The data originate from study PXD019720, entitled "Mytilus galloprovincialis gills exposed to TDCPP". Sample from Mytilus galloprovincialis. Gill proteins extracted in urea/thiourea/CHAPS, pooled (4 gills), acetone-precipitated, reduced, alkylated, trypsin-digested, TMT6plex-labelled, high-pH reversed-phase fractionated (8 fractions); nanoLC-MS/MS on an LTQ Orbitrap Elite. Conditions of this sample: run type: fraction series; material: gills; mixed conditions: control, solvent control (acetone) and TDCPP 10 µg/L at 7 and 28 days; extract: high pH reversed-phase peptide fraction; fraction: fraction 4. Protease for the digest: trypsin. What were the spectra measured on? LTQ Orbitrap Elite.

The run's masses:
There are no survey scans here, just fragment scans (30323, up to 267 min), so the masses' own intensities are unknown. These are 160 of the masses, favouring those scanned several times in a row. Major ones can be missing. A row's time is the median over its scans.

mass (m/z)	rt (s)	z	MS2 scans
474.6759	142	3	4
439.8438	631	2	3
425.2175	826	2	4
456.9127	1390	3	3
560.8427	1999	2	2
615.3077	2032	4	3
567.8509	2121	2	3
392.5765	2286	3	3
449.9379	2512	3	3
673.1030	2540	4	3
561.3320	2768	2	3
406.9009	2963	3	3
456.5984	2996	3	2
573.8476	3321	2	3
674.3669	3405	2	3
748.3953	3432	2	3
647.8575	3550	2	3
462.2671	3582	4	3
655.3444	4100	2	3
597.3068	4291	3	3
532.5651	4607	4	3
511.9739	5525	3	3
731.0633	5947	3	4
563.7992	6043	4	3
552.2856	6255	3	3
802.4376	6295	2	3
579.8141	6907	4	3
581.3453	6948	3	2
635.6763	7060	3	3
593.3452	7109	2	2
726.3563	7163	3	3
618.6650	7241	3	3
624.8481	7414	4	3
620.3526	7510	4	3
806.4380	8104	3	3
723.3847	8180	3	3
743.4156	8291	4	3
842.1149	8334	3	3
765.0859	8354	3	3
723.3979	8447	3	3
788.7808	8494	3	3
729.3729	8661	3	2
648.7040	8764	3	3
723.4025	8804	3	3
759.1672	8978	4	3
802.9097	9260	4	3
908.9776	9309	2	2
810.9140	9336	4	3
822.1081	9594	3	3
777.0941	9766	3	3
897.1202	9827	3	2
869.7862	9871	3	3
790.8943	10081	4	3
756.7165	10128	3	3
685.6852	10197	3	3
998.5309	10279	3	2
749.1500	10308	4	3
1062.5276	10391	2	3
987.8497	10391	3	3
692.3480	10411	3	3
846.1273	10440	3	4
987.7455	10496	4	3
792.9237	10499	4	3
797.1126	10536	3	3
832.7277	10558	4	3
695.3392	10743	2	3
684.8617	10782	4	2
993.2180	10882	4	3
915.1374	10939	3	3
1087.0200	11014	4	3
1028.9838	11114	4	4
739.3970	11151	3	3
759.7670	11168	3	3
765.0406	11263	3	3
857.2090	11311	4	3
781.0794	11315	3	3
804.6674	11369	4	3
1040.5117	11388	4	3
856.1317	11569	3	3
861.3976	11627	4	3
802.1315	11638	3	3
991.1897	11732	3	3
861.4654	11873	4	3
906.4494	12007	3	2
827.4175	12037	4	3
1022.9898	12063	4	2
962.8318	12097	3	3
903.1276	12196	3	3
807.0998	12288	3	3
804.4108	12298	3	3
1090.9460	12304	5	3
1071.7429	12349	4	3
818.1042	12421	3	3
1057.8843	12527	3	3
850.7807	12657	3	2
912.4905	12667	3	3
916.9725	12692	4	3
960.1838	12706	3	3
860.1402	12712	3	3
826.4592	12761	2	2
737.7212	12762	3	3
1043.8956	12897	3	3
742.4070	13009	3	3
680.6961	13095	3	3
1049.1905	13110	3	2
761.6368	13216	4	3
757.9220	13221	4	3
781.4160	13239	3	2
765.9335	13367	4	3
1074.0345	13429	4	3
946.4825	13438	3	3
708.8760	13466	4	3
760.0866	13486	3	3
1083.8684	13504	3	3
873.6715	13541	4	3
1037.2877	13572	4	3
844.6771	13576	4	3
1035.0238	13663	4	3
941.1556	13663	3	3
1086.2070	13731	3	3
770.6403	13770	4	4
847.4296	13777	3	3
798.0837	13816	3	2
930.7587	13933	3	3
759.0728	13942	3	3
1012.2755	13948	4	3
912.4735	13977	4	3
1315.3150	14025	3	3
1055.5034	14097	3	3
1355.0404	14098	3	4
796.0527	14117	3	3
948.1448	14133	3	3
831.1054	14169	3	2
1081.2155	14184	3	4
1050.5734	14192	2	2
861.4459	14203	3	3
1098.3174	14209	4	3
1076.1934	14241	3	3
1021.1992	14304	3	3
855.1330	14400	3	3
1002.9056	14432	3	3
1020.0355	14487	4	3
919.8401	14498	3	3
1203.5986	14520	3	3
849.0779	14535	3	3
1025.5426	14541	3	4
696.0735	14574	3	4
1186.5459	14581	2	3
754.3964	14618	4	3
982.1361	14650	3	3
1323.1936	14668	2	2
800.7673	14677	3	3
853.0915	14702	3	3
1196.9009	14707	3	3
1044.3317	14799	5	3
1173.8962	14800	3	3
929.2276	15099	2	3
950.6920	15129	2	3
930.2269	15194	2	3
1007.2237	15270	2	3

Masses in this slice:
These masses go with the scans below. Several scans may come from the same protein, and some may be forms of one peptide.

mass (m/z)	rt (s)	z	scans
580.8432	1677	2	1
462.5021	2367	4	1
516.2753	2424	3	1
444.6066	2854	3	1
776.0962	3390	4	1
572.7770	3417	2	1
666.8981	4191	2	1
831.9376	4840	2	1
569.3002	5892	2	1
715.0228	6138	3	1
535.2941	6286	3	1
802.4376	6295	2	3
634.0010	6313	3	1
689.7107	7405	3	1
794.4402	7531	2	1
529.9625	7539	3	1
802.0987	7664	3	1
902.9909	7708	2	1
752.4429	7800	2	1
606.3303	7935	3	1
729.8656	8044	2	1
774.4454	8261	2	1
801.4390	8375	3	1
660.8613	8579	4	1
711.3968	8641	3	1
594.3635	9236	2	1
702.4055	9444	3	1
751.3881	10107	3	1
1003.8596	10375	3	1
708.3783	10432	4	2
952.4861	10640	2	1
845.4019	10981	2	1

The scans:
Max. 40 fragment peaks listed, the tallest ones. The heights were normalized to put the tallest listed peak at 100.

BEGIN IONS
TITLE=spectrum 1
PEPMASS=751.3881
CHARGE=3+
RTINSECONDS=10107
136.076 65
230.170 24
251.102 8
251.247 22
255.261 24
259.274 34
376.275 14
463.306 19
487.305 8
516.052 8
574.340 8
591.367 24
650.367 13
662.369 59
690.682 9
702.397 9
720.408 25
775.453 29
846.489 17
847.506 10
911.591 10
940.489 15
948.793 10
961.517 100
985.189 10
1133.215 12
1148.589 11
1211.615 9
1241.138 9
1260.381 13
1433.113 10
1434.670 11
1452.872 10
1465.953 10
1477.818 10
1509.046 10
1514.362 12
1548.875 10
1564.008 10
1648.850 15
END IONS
Suggested sequence: (tmt)-FIGDLADYSTGYEQSK(tmt)
Confidence in the match: 0.99
Peak labels:
- Y immonium, 136.076
- whole tag, 230.170
- internal YS, 251.102
- y1, 376.275
- y2, 463.306
- y3-NH3, 574.340
- y3, 591.367
- b4, 662.369
- y4-H2O, 702.397
- y4, 720.408
- b5, 775.453
- b6, 846.489
- y6, 940.489
- b7, 961.517
- b9, 1211.615

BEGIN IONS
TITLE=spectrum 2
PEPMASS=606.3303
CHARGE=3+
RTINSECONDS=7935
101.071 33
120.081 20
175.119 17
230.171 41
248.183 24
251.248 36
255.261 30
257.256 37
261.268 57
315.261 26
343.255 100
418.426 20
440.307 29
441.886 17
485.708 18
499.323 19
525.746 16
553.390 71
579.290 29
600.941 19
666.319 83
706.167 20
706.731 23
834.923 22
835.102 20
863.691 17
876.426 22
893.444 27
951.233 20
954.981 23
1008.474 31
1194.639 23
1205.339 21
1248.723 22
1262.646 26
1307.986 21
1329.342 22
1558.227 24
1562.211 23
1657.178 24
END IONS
Suggested sequence: (tmt)-IPIQQDNLSFQER
Confidence in the match: 0.99
Peak labels:
- Q immonium, 101.071
- F immonium, 120.081
- y1, 175.119
- whole tag, 230.171
- a1, 315.261
- b1, 343.255
- b2, 440.307
- b3, 553.390
- y4, 579.290
- y5, 666.319
- y7-NH3, 876.426
- y7, 893.444
- y8, 1008.474

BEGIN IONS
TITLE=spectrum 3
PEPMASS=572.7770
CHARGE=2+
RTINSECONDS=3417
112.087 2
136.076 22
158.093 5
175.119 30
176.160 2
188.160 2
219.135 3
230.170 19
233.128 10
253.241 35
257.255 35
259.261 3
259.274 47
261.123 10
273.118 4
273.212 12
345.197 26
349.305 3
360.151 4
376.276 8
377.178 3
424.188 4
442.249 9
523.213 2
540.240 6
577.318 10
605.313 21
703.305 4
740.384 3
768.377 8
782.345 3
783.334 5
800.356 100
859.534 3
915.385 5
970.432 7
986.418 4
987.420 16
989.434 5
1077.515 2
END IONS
Suggested sequence: (tmt)-DPYYSDR
Confidence in the match: 0.99
Peak labels:
- R-NH3 immonium, 112.087
- Y immonium, 136.076
- y1-NH3, 158.093
- y1, 175.119
- whole tag, 230.170
- internal PY-CO, 233.128
- internal PY, 261.123
- y2-NH3, 273.118
- b1, 345.197
- y3-NH3, 360.151
- y3, 377.178
- internal PYY, 424.188
- b2, 442.249
- y4-NH3, 523.213
- y4, 540.240
- a3, 577.318
- b3, 605.313
- y5, 703.305
- a4, 740.384
- b4, 768.377
- y6-H2O, 782.345
- y6-NH3, 783.334
- y6, 800.356
- b6, 970.432

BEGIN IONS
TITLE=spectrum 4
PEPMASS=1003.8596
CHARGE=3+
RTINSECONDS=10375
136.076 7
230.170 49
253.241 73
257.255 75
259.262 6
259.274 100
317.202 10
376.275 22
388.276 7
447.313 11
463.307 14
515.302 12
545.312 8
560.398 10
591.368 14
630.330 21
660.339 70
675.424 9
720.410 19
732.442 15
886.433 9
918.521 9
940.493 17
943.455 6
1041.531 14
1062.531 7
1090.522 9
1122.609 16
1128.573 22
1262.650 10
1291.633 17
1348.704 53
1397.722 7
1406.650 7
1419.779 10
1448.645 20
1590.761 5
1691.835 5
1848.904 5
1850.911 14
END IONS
Relative to scan 1, this peptide measures about 757.41 Da heavier. Shared peaks include scan 1's y1, y2, y3, y4 and y6. Moved by the same mass: that scan's b4 to 1419.779 (b9 here).
Suggested sequence: (tmt)-GIDDK(tmt)FIGDLADYSTGYEQSK(tmt)
Confidence in the match: 0.99
Peak labels:
- Y immonium, 136.076
- whole tag, 230.170
- y1, 376.275
- y2, 463.307
- b3, 515.302
- y3, 591.368
- b4, 630.330
- y4, 720.410
- y6, 940.493
- y7, 1041.531
- y8, 1128.573
- y9, 1291.633
- y10, 1406.650
- b9, 1419.779
- y12, 1590.761

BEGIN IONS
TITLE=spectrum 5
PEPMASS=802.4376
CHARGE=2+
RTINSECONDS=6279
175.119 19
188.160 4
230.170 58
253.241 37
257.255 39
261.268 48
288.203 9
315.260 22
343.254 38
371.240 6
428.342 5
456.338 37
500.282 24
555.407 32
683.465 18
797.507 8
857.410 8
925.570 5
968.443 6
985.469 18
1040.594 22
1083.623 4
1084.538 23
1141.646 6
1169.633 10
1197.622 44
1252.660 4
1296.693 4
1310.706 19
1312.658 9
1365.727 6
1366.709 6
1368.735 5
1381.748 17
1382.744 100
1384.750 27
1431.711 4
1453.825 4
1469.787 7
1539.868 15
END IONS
Suggested sequence: (tmt)-LLVQNQDEM(ox)LR
Confidence in the match: 0.99
Peak labels:
- y1, 175.119
- whole tag, 230.170
- y2, 288.203
- a1, 315.260
- b1, 343.254
- y3-CH4SO, 371.240
- a2, 428.342
- b2, 456.338
- y4-CH4SO, 500.282
- b3, 555.407
- b4, 683.465
- b5, 797.507
- y7-CH4SO, 857.410
- b6, 925.570
- y8-CH4SO, 985.469
- b7, 1040.594
- y9-CH4SO, 1084.538
- a8, 1141.646
- b8, 1169.633
- y10-CH4SO, 1197.622

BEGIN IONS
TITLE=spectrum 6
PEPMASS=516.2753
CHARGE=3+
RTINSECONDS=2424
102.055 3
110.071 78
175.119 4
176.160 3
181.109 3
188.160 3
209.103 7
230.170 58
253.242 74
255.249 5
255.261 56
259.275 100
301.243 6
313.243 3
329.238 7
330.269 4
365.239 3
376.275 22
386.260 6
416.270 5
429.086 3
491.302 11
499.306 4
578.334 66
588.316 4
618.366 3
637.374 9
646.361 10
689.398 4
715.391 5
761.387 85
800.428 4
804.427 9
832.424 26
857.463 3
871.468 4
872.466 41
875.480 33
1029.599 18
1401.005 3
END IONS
Suggested sequence: (tmt)-VSTEDAHSDK(tmt)
Confidence in the match: 0.99
Peak labels:
- E immonium, 102.055
- H immonium, 110.071
- internal AH-CO, 181.109
- internal AH, 209.103
- whole tag, 230.170
- a1, 301.243
- b1, 329.238
- y1, 376.275
- b2, 416.270
- y2, 491.302
- b3-H2O, 499.306
- y3, 578.334
- a4, 618.366
- b4, 646.361
- y4, 715.391
- b5, 761.387
- a6, 804.427
- b6, 832.424

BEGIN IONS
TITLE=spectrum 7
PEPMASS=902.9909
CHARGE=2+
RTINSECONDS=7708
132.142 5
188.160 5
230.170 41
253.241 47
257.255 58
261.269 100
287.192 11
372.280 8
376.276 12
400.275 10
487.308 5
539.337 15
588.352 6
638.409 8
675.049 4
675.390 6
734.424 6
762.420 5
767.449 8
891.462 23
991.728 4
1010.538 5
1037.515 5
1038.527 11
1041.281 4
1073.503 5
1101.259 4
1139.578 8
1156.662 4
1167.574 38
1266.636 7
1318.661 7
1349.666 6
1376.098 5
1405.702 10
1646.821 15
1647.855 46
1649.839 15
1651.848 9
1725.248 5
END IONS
Suggested sequence: (tmt)-GISTSSEFEVYK(tmt)
Confidence in the match: 0.99
Peak labels:
- whole tag, 230.170
- b1, 287.192
- a2, 372.280
- y1, 376.276
- b2, 400.275
- b3, 487.308
- y2, 539.337
- b4, 588.352
- y3, 638.409
- b5, 675.390
- a6, 734.424
- b6, 762.420
- y4, 767.449
- b7, 891.462
- a8, 1010.538
- b8, 1038.527
- a9, 1139.578
- b9, 1167.574
- b10, 1266.636
- y9, 1318.661
- y10, 1405.702

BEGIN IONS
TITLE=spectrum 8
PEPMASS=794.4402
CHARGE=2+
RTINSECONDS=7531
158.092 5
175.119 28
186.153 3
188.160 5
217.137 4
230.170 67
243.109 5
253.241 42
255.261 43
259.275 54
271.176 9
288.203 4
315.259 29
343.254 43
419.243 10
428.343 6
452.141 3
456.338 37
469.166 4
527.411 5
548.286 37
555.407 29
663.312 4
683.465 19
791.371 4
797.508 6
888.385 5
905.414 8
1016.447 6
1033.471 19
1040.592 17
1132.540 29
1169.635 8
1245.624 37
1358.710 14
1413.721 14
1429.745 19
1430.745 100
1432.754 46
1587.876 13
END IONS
Against scan 5, this peptide measures about 15.99 Da lighter. Recurring here: that scan's b2, b3, b4, b5, b7, b8, y1 and y2.
Suggested sequence: (tmt)-LLVQNQDEMLR
Confidence in the match: 0.99
Peak labels:
- y1-NH3, 158.092
- y1, 175.119
- whole tag, 230.170
- internal QN, 243.109
- y2-NH3, 271.176
- y2, 288.203
- a1, 315.259
- b1, 343.254
- y3, 419.243
- a2, 428.343
- b2, 456.338
- a3, 527.411
- y4, 548.286
- b3, 555.407
- y5, 663.312
- b4, 683.465
- y6, 791.371
- b5, 797.508
- y7-NH3, 888.385
- y7, 905.414
- y8-NH3, 1016.447
- y8, 1033.471
- b7, 1040.592
- y9, 1132.540
- b8, 1169.635
- y10, 1245.624
- prec, 1587.876

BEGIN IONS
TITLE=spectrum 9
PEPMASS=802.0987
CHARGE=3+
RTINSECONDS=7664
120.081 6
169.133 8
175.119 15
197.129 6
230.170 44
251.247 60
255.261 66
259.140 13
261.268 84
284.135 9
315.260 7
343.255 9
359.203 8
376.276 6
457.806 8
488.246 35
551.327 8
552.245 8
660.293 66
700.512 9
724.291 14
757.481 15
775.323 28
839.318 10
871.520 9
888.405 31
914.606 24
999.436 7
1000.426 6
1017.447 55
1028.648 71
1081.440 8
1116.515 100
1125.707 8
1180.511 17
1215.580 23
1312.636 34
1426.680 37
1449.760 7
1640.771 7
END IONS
Suggested sequence: (tmt)-IK(tmt)VDNPVVELDGDEM(ox)TR
Confidence in the match: 0.99
Peak labels:
- y1, 175.119
- whole tag, 230.170
- y2-NH3, 259.140
- a1, 315.260
- b1, 343.255
- y3-CH4SO, 359.203
- b4²⁺, 457.806
- y4-CH4SO, 488.246
- y4, 552.245
- y6-CH4SO, 660.293
- b2, 700.512
- y6, 724.291
- y7-CH4SO, 775.323
- y7, 839.318
- y8-CH4SO, 888.405
- b4, 914.606
- y9-CH4SO, 1017.447
- b5, 1028.648
- y9, 1081.440
- y10-CH4SO, 1116.515
- b6, 1125.707
- y10, 1180.511
- y11-CH4SO, 1215.580
- y12-CH4SO, 1312.636
- y13-CH4SO, 1426.680
- y15-CH4SO, 1640.771

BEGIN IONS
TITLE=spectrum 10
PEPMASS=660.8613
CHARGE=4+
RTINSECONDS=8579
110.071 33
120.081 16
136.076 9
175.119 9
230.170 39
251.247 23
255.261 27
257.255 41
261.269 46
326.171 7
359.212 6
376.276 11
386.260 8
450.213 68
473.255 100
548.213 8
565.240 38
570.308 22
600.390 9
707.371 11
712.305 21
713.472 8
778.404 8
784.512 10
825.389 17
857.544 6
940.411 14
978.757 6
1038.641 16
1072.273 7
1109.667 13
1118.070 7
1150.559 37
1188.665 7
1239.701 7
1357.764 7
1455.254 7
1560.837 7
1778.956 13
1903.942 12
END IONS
Suggested sequence: (tmt)-ENPHAIIK(tmt)EPIDIFN(deam)GMSR
Confidence in the match: 0.99
Peak labels:
- H immonium, 110.071
- F immonium, 120.081
- y1, 175.119
- whole tag, 230.170
- internal PID, 326.171
- b1, 359.212
- y4, 450.213
- b2, 473.255
- y5-NH3, 548.213
- y5, 565.240
- b3, 570.308
- internal IK(tmt)E, 600.390
- b4, 707.371
- y6, 712.305
- internal IIK(tmt)E, 713.472
- b5, 778.404
- y7, 825.389
- y8, 940.411
- y10, 1150.559

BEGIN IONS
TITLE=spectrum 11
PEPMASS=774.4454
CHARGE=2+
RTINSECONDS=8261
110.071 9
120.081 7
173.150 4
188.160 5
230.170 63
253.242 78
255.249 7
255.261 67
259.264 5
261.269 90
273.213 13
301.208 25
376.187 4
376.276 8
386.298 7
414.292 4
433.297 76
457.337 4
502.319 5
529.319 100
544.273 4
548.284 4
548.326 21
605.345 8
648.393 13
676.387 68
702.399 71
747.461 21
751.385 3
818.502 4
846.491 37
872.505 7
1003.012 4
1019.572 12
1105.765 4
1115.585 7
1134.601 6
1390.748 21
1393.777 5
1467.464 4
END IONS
Suggested sequence: (tmt)-ALDFVAPGN(deam)GK(tmt)
Confidence in the match: 0.99
Peak labels:
- F immonium, 120.081
- whole tag, 230.170
- a1, 273.213
- b1, 301.208
- internal LDF, 376.187
- y1, 376.276
- a2, 386.298
- b2, 414.292
- y2, 433.297
- b3, 529.319
- y3, 548.326
- y4, 605.345
- a4, 648.393
- b4, 676.387
- y5, 702.399
- a6, 818.502
- b6, 846.491
- y7, 872.505
- y8, 1019.572
- b9, 1115.585
- y9, 1134.601

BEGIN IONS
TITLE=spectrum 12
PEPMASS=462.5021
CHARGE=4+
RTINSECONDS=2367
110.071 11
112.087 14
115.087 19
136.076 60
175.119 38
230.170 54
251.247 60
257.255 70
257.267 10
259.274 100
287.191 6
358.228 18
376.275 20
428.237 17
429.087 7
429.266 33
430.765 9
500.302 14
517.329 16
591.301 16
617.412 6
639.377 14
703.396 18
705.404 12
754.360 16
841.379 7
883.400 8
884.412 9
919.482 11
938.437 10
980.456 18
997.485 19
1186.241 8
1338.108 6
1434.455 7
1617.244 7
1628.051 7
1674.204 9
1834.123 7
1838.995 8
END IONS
Suggested sequence: (tmt)-GAAARPPPEYYNRR
Confidence in the match: 0.90
Peak labels:
- R-NH3 immonium, 112.087
- Y immonium, 136.076
- y1, 175.119
- whole tag, 230.170
- b1, 287.191
- b2, 358.228
- y3-NH3, 428.237
- b3, 429.266
- b4, 500.302
- y4-NH3, 591.301
- b5-NH3, 639.377
- y5-NH3, 754.360
- y6-NH3, 883.400
- y7-NH3, 980.456
- y7, 997.485

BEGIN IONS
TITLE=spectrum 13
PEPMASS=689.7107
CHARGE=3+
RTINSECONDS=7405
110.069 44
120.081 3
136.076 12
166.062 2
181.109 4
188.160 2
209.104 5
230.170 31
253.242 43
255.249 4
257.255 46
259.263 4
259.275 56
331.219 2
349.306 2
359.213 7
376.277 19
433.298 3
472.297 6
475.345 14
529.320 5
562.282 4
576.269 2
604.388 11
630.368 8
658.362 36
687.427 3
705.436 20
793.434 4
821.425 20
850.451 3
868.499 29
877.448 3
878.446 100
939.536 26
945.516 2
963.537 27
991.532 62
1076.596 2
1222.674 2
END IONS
Suggested sequence: (tmt)-ELGEYGLHAYTEVK(tmt)
Confidence in the match: 0.99
Peak labels:
- Y immonium, 136.076
- internal HA-CO, 181.109
- internal HA, 209.104
- whole tag, 230.170
- a1, 331.219
- b1, 359.213
- y1, 376.277
- b2, 472.297
- y2, 475.345
- b3, 529.320
- y3, 604.388
- a4, 630.368
- b4, 658.362
- y4-H2O, 687.427
- y4, 705.436
- a5, 793.434
- b5, 821.425
- a6, 850.451
- y5, 868.499
- b6, 878.446
- y6, 939.536
- a7, 963.537
- b7, 991.532
- y7, 1076.596

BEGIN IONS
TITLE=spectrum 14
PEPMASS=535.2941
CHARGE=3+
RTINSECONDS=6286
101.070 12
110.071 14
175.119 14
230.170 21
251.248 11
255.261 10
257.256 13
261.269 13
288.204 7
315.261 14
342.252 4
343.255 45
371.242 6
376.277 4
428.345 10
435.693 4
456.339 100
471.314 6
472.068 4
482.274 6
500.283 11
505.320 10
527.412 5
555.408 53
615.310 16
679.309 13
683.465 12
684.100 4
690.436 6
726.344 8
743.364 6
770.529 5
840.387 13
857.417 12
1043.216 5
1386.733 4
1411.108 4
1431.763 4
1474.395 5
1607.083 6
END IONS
The same neutral mass as scan 5, at another charge and at about the same time. Recurring here: scan 5's b1, b2, b3, b4, y1 and y2.
Suggested sequence: (tmt)-LLVQNQDEM(ox)LR
Confidence in the match: 0.99
Peak labels:
- Q immonium, 101.070
- y1, 175.119
- whole tag, 230.170
- y2, 288.204
- a1, 315.261
- b1, 343.255
- y3-CH4SO, 371.242
- a2, 428.345
- b2, 456.339
- y4-CH4SO, 500.283
- a3, 527.412
- b3, 555.408
- y5-CH4SO, 615.310
- y5, 679.309
- b4, 683.465
- y7-CH4SO, 857.417

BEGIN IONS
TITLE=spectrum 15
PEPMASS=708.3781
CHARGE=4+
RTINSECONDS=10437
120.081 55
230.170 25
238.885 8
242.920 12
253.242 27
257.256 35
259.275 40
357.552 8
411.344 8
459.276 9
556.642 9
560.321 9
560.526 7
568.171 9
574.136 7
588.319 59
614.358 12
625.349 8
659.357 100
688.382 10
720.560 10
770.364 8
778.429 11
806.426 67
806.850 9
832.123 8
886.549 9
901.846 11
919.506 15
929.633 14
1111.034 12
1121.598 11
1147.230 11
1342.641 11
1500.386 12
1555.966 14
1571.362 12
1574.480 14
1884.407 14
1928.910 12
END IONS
Suggested sequence: (tmt)-SAAEAFLEGDDGVFVDMNK(tmt)K(tmt)
Confidence in the match: 0.90
Peak labels:
- F immonium, 120.081
- whole tag, 230.170
- b3, 459.276
- a4, 560.321
- b4, 588.319
- b5, 659.357
- a6, 778.429
- b6, 806.426
- b7, 919.506

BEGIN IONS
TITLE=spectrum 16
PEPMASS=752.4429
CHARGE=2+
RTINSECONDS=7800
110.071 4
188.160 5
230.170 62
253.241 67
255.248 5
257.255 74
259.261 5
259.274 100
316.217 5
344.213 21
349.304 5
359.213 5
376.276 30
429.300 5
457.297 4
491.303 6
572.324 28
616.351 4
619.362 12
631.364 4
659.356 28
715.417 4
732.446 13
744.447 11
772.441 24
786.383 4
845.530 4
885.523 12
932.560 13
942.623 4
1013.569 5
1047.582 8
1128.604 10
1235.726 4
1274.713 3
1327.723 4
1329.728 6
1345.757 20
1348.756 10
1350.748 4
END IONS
Suggested sequence: (tmt)-NIDSIIQDK(tmt)
Confidence in the match: 0.99
Peak labels:
- whole tag, 230.170
- a1, 316.217
- b1, 344.213
- y1, 376.276
- a2, 429.300
- b2, 457.297
- y2, 491.303
- b3, 572.324
- y3, 619.362
- a4, 631.364
- b4, 659.356
- y4-NH3, 715.417
- y4, 732.446
- a5, 744.447
- b5, 772.441
- y5, 845.530
- b6, 885.523
- y6, 932.560
- y7, 1047.582
- b8, 1128.604

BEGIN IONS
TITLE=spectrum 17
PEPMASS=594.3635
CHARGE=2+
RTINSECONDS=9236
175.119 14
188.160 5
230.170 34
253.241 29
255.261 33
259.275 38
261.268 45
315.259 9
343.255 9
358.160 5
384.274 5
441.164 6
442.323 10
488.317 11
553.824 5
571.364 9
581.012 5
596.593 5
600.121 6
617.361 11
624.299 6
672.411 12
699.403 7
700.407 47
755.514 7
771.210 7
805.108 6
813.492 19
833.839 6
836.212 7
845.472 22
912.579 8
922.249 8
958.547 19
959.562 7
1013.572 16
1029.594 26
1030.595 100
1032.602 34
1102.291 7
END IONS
Suggested sequence: (tmt)-IVEELLSR
Confidence in the match: 0.99
Peak labels:
- y1, 175.119
- whole tag, 230.170
- a1, 315.259
- b1, 343.255
- internal VEE, 358.160
- b2, 442.323
- y4, 488.317
- b3, 571.364
- y5, 617.361
- a4, 672.411
- b4, 700.407
- b5, 813.492
- y7, 845.472

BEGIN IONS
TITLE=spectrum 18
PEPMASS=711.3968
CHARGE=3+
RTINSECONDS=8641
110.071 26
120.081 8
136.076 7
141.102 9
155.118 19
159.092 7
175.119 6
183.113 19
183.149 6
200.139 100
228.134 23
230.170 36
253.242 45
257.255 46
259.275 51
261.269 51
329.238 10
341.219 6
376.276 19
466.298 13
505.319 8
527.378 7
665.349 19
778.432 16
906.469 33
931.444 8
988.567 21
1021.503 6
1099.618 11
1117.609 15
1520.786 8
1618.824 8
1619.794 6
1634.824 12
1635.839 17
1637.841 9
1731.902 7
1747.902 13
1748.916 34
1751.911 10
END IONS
Suggested sequence: NILNGTVFREPILC(cam)EK(tmt)
Confidence in the match: 0.99
Peak labels:
- F immonium, 120.081
- a2, 200.139
- b2, 228.134
- whole tag, 230.170
- b3, 341.219
- y1, 376.276
- y2, 505.319
- y3, 665.349
- y4, 778.432
- y6, 988.567
- y7, 1117.609

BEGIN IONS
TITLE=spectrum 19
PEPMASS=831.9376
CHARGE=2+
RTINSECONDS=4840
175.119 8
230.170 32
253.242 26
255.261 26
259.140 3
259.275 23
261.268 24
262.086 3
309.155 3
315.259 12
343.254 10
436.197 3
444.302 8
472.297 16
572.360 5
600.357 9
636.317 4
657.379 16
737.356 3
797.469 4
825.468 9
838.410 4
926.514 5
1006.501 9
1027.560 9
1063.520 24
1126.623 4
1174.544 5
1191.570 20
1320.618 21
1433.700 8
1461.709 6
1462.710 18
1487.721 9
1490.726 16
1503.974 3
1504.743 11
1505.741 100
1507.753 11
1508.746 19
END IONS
Suggested sequence: (tmt)-LEQGPATTVTC(cam)TR
Confidence in the match: 0.99
Peak labels:
- y1, 175.119
- whole tag, 230.170
- y2-NH3, 259.140
- a1, 315.259
- b1, 343.254
- y3, 436.197
- a2, 444.302
- b2, 472.297
- a3, 572.360
- b3, 600.357
- y5, 636.317
- b4, 657.379
- y6, 737.356
- a6, 797.469
- b6, 825.468
- y7, 838.410
- b7, 926.514
- y9, 1006.501
- b8, 1027.560
- y10, 1063.520
- b9, 1126.623
- y11-NH3, 1174.544
- y11, 1191.570
- y12, 1320.618

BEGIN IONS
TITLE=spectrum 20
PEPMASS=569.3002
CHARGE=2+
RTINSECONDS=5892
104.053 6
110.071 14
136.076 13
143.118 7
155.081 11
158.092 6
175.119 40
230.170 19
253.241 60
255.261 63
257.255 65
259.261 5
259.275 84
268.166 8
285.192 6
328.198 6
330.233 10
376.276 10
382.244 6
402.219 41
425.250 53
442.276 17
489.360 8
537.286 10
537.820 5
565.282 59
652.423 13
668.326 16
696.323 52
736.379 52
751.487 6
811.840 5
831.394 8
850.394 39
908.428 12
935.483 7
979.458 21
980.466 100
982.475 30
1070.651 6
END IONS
Suggested sequence: (tmt)-GDYMPGLR
Confidence in the match: 0.99
Peak labels:
- M immonium, 104.053
- Y immonium, 136.076
- y1-NH3, 158.092
- y1, 175.119
- whole tag, 230.170
- internal PGL, 268.166
- y3-NH3, 328.198
- b2, 402.219
- y4-NH3, 425.250
- y4, 442.276
- a3, 537.286
- b3, 565.282
- a4, 668.326
- b4, 696.323
- y6, 736.379
- b6, 850.394

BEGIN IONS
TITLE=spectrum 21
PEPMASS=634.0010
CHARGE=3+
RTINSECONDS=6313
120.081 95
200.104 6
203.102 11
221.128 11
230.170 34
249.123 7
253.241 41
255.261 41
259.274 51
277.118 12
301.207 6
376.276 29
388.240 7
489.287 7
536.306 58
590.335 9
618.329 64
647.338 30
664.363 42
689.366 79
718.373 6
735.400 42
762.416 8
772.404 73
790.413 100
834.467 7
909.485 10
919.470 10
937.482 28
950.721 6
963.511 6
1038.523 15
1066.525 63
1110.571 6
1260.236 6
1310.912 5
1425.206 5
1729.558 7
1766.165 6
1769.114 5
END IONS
Suggested sequence: (tmt)-ASTEATFEVAQC(cam)K(tmt)
Confidence in the match: 0.99
Peak labels:
- F immonium, 120.081
- internal AQ, 200.104
- internal TF-CO, 221.128
- whole tag, 230.170
- internal TF, 249.123
- internal FE, 277.118
- b1, 301.207
- y1, 376.276
- b2, 388.240
- b3, 489.287
- y2, 536.306
- a4, 590.335
- b4, 618.329
- y3-NH3, 647.338
- y3, 664.363
- b5, 689.366
- y4-NH3, 718.373
- y4, 735.400
- a6, 762.416
- b6-H2O, 772.404
- b6, 790.413
- y5, 834.467
- a7, 909.485
- b7-H2O, 919.470
- b7, 937.482
- y6, 963.511
- b8, 1066.525
- y7, 1110.571

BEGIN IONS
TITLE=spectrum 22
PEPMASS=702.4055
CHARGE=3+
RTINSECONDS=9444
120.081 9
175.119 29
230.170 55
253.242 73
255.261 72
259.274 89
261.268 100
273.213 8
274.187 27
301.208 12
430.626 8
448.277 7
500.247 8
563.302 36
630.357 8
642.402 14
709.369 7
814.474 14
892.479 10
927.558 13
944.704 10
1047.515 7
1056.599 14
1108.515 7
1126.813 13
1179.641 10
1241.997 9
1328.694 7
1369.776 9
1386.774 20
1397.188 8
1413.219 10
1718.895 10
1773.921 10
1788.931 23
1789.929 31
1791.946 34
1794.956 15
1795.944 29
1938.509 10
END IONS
Suggested sequence: (tmt)-AFDEK(tmt)EIALLNEVR
Confidence in the match: 0.99
Peak labels:
- F immonium, 120.081
- y1, 175.119
- whole tag, 230.170
- a1, 273.213
- y2, 274.187
- b1, 301.208
- b2, 448.277
- y4-NH3, 500.247
- b3, 563.302
- y5, 630.357
- y7, 814.474
- y8, 927.558
- y9, 1056.599

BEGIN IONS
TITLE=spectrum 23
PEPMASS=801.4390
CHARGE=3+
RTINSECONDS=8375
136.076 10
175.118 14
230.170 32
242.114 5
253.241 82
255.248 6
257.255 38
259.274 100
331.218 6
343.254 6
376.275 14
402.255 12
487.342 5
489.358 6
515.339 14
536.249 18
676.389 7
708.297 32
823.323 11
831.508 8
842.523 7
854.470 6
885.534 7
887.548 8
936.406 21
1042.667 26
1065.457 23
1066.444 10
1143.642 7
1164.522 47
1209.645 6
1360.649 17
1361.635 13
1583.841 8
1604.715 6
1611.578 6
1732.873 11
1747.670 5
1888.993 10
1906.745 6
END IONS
Suggested sequence: unassigned

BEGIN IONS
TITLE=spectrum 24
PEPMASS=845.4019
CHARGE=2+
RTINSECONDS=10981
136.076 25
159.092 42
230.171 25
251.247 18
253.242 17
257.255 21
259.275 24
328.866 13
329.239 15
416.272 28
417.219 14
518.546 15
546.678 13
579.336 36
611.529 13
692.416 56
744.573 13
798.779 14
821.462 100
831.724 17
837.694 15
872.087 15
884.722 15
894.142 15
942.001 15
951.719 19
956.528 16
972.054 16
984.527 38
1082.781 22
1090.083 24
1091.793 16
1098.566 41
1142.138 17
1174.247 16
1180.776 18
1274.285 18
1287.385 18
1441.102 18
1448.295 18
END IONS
Suggested sequence: (tmt)-VSYLEYNWGTND
Confidence in the match: 0.99
Peak labels:
- Y immonium, 136.076
- W immonium, 159.092
- whole tag, 230.171
- b1, 329.239
- b2, 416.272
- b3, 579.336
- b4, 692.416
- b5, 821.462
- a6, 956.528
- b6, 984.527
- b7, 1098.566

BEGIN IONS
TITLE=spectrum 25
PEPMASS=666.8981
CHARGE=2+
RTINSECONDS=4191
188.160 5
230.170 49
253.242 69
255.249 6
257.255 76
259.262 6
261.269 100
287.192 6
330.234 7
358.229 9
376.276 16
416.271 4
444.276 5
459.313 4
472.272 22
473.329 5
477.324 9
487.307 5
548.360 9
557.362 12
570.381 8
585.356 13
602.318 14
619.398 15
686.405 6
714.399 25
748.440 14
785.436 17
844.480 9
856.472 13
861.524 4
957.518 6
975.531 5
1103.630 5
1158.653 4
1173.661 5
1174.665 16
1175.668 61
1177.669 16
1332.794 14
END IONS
Suggested sequence: (tmt)-GANIEAATK(tmt)
Confidence in the match: 0.99
Peak labels:
- whole tag, 230.170
- b1, 287.192
- a2, 330.234
- b2, 358.229
- y1, 376.276
- a3, 444.276
- y2-H2O, 459.313
- b3, 472.272
- y2, 477.324
- y3, 548.360
- a4, 557.362
- b4, 585.356
- y4, 619.398
- a5, 686.405
- b5, 714.399
- y5, 748.440
- b6, 785.436
- b7, 856.472
- y6, 861.524
- b8, 957.518
- prec, 1332.794

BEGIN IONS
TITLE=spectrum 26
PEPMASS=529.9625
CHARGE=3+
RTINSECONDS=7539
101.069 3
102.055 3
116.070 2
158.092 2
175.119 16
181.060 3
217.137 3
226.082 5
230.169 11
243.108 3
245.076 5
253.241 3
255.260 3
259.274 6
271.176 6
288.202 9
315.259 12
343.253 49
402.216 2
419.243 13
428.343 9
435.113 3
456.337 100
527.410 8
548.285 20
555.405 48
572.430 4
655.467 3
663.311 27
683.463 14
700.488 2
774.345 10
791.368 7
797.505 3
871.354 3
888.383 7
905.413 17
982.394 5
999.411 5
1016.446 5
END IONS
Same neutral mass as scan 8, in a different charge state and at about the same time. The peaks in common include scan 8's b5, y1, y2, y3, y4, y5, y6 and y7.
Suggested sequence: (tmt)-LLVQNQDEMLR
Confidence in the match: 0.99
Peak labels:
- E immonium, 102.055
- y1-NH3, 158.092
- y1, 175.119
- whole tag, 230.169
- internal QN, 243.108
- internal DE, 245.076
- y2-NH3, 271.176
- y2, 288.202
- a1, 315.259
- b1, 343.253
- y3-NH3, 402.216
- y3, 419.243
- a2, 428.343
- b2, 456.337
- a3, 527.410
- y4, 548.285
- b3, 555.405
- a4, 655.467
- y5, 663.311
- b4, 683.463
- y6-NH3, 774.345
- y6, 791.368
- b5, 797.505
- y7-NH3, 888.383
- y7, 905.413
- y8-NH3, 1016.446

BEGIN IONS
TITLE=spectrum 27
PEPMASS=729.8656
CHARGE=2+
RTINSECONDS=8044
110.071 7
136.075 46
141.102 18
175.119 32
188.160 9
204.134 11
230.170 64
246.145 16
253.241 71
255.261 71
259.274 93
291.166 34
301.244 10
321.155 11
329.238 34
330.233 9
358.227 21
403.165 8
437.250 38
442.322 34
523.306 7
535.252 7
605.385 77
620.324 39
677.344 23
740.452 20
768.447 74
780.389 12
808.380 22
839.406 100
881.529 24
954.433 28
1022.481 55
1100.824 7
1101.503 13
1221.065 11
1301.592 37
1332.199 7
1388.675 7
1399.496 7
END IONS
Suggested sequence: (tmt)-QFN(deam)GMVDVYR
Confidence in the match: 0.99
Peak labels:
- Y immonium, 136.075
- y1, 175.119
- whole tag, 230.170
- y2-NH3, 321.155
- a1, 330.233
- b1, 358.227
- internal N(deam)GMV, 403.165
- y3, 437.250
- y4-NH3, 535.252
- b3, 620.324
- b4, 677.344
- a5, 780.389
- b5, 808.380
- y7, 839.406
- y8, 954.433
- b7, 1022.481
- y9, 1101.503

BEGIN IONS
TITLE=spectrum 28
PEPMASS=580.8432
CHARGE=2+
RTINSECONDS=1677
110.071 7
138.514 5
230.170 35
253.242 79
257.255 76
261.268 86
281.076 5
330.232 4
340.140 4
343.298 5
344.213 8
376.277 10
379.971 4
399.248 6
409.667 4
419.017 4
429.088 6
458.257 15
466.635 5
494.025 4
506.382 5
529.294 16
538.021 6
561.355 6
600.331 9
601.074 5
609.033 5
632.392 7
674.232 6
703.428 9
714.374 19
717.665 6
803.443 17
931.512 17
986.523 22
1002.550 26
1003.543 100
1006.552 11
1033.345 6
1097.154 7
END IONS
Suggested sequence: (tmt)-NNAANAK(tmt)
Confidence in the match: 0.90
Peak labels:
- whole tag, 230.170
- b1, 344.213
- y1, 376.277
- b2, 458.257
- b3, 529.294
- y3, 561.355
- b4, 600.331
- y4, 632.392
- y5, 703.428
- b5, 714.374

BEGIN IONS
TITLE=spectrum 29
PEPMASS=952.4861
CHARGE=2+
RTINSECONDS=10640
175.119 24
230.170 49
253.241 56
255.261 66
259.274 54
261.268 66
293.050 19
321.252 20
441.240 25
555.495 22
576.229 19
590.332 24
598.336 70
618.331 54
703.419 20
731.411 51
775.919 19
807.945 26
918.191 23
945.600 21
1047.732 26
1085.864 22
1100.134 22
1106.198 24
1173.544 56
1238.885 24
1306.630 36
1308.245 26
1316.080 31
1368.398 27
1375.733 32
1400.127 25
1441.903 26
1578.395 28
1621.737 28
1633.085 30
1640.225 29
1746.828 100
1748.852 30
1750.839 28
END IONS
Suggested sequence: (tmt)-ESATLPFSEDFYLR
Confidence in the match: 0.90
Peak labels:
- y1, 175.119
- whole tag, 230.170
- internal PFSED, 576.229
- a4, 590.332
- y4, 598.336
- b4, 618.331
- a5, 703.419
- b5, 731.411
- y9, 1173.544
- b10, 1306.630

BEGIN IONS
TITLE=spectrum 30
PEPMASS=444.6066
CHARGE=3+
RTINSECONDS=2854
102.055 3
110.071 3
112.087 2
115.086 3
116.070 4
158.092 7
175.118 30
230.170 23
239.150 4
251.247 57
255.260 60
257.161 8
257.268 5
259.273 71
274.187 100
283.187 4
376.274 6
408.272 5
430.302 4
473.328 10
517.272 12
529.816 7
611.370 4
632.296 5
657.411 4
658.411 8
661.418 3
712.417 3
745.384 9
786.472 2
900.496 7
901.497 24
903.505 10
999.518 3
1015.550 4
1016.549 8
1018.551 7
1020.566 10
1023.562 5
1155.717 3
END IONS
Suggested sequence: (tmt)-K(tmt)IDQDVR
Confidence in the match: 0.99
Peak labels:
- R-NH3 immonium, 112.087
- y1-NH3, 158.092
- y1, 175.118
- whole tag, 230.170
- y2-NH3, 257.161
- y2, 274.187
- b3²⁺, 408.272
- y4, 517.272
- b5²⁺, 529.816
- y5, 632.296
- y6, 745.384

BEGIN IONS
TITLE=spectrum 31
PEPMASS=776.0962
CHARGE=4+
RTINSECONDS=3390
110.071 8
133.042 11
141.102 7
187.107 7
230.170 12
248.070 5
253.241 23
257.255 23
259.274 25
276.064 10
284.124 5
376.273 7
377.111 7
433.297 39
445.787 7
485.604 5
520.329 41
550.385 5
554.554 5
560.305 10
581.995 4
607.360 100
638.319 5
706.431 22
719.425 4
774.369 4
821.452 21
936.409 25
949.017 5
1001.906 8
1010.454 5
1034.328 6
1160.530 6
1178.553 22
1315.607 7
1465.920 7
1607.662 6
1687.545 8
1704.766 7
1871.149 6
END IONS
Suggested sequence: unidentified

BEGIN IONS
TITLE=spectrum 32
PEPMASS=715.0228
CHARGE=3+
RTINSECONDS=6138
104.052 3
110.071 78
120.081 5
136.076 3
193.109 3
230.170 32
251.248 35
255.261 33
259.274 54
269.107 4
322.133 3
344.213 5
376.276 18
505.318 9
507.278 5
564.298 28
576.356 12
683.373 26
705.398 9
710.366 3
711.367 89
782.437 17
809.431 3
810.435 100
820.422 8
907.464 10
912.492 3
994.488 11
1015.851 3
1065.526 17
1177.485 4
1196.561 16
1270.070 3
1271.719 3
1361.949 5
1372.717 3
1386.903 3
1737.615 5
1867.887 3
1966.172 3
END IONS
Suggested sequence: (tmt)-NYGFVHMASSDEAEK(tmt)
Confidence in the match: 0.99
Peak labels:
- M immonium, 104.052
- H immonium, 110.071
- F immonium, 120.081
- Y immonium, 136.076
- whole tag, 230.170
- internal HM, 269.107
- b1, 344.213
- y1, 376.276
- y2, 505.318
- b2, 507.278
- b3, 564.298
- y3, 576.356
- a4, 683.373
- y4, 705.398
- b4, 711.367
- a5, 782.437
- b5, 810.435
- y5, 820.422
- y6, 907.464
- y7, 994.488
- y8, 1065.526
- y9, 1196.561

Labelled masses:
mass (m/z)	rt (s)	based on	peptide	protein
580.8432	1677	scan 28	(tmt)-NNAANAK(tmt)	Dynein heavy chain 1, cytosolic (A0A8B6BRE7)
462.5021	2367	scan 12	(tmt)-GAAARPPPEYYNRR	RNA-binding protein 4 (A0A8B6FIE8)
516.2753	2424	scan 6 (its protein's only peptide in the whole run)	(tmt)-VSTEDAHSDK(tmt)	Phosphotransferase (A0A8B6HFQ5) (rests on one peptide)
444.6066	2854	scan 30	(tmt)-K(tmt)IDQDVR	Pyruvate dehydrogenase E1 component subunit alpha (A0A8B6BVX9)
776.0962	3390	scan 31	no label	-
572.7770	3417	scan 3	(tmt)-DPYYSDR	RNA-binding protein 4 (A0A8B6FIE8)
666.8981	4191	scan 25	(tmt)-GANIEAATK(tmt)	Ankyrin (A0A8B6H9A3)
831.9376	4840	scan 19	(tmt)-LEQGPATTVTC(cam)TR	Pyruvate dehydrogenase E1 component subunit alpha (A0A8B6BVX9)
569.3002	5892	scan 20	(tmt)-GDYMPGLR	Pyruvate dehydrogenase E1 component subunit alpha (A0A8B6BVX9)
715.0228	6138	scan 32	(tmt)-NYGFVHMASSDEAEK(tmt)	RNA-binding protein 4 (A0A8B6FIE8)
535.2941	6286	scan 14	(tmt)-LLVQNQDEM(ox)LR	ADP/ATP translocase (A0A8B6GV47)
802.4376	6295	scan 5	(tmt)-LLVQNQDEM(ox)LR	ADP/ATP translocase (A0A8B6GV47)
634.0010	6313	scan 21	(tmt)-ASTEATFEVAQC(cam)K(tmt)	Pyruvate dehydrogenase E1 component subunit alpha (A0A8B6BVX9)
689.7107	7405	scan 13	(tmt)-ELGEYGLHAYTEVK(tmt)	aldehyde dehydrogenase (NAD(+)) (A0A8B6CHV9)
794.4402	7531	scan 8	(tmt)-LLVQNQDEMLR	ADP/ATP translocase (A0A8B6GV47)
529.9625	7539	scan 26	(tmt)-LLVQNQDEMLR	ADP/ATP translocase (A0A8B6GV47)
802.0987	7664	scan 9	(tmt)-IK(tmt)VDNPVVELDGDEM(ox)TR	Isocitrate dehydrogenase [NADP] (I1VYX4)
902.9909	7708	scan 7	(tmt)-GISTSSEFEVYK(tmt)	DEP domain-containing protein (A0A8B6E0F9)
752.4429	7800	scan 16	(tmt)-NIDSIIQDK(tmt)	Tripartite motif-containing protein 2/3 (A0A8B6EQ81)
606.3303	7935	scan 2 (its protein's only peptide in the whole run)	(tmt)-IPIQQDNLSFQER	SHSP domain-containing protein (A0A8B6ETN9) (rests on one peptide)
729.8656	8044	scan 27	(tmt)-QFN(deam)GMVDVYR	ADP/ATP translocase (A0A8B6GV47)
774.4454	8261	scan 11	(tmt)-ALDFVAPGN(deam)GK(tmt)	Isocitrate dehydrogenase [NADP] (I1VYX4)
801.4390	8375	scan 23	no label	-
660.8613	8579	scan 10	(tmt)-ENPHAIIK(tmt)EPIDIFN(deam)GMSR	Succinate--CoA ligase [ADP-forming] subunit beta, mitochondrial (A0A8B6DSZ3)
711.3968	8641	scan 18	NILNGTVFREPILC(cam)EK(tmt)	Isocitrate dehydrogenase [NADP] (I1VYX4)
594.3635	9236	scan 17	(tmt)-IVEELLSR	Ankyrin (A0A8B6H9A3)
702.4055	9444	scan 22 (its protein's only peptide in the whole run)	(tmt)-AFDEK(tmt)EIALLNEVR	TBC1 domain family member 31 (A0A8B6GSH5) (rests on one peptide)
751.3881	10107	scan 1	(tmt)-FIGDLADYSTGYEQSK(tmt)	Reverse transcriptase domain-containing protein (A0A8B6BZ12)
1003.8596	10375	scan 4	(tmt)-GIDDK(tmt)FIGDLADYSTGYEQSK(tmt)	Reverse transcriptase domain-containing protein (A0A8B6BZ12)
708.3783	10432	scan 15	(tmt)-SAAEAFLEGDDGVFVDMNK(tmt)K(tmt)	DEP domain-containing protein (A0A8B6E0F9)
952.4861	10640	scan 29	(tmt)-ESATLPFSEDFYLR	Ankyrin (A0A8B6H9A3)
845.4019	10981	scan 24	(tmt)-VSYLEYNWGTND	DEP domain-containing protein (A0A8B6E0F9)

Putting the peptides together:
- Scans 1 and 4: 2 peptides of Reverse transcriptase domain-containing protein (MGAL_10B089913, A0A8B6BZ12). These scans cover residues 525-545 of its 560 residues.
- Scans 3, 12 and 32: 3 peptides of RNA-binding protein 4 (MGAL_10B084481, A0A8B6FIE8). These scans cover residues 41-55 and 196-216 of its 269 residues.
- Scans 5, 8, 14, 26 and 27: 2 peptides of ADP/ATP translocase (MGAL_10B012675, A0A8B6GV47). These scans cover residues 33-43 and 153-162 of its 303 residues.
- Scans 7, 15 and 24: 3 peptides of DEP domain-containing protein (MGAL_10B033962, A0A8B6E0F9). These scans cover residues 297-308, 441-460 and 510-521 of its 521 residues.
- Scans 9, 11 and 18: 3 peptides of Isocitrate dehydrogenase [NADP] (I1VYX4). These scans cover residues 42-58, 139-154 and 179-189 of its 448 residues.
- Scans 17, 25 and 29: 3 peptides of Ankyrin (MGAL_10B052103, A0A8B6H9A3). These scans cover residues 44-60 and 973-986 of its 1193 residues.
- Scans 19, 20, 21 and 30: 4 peptides of Pyruvate dehydrogenase E1 component subunit alpha (MGAL_10B090288, A0A8B6BVX9). These scans cover residues 25-37, 41-53, 241-248 and 331-337 of its 384 residues.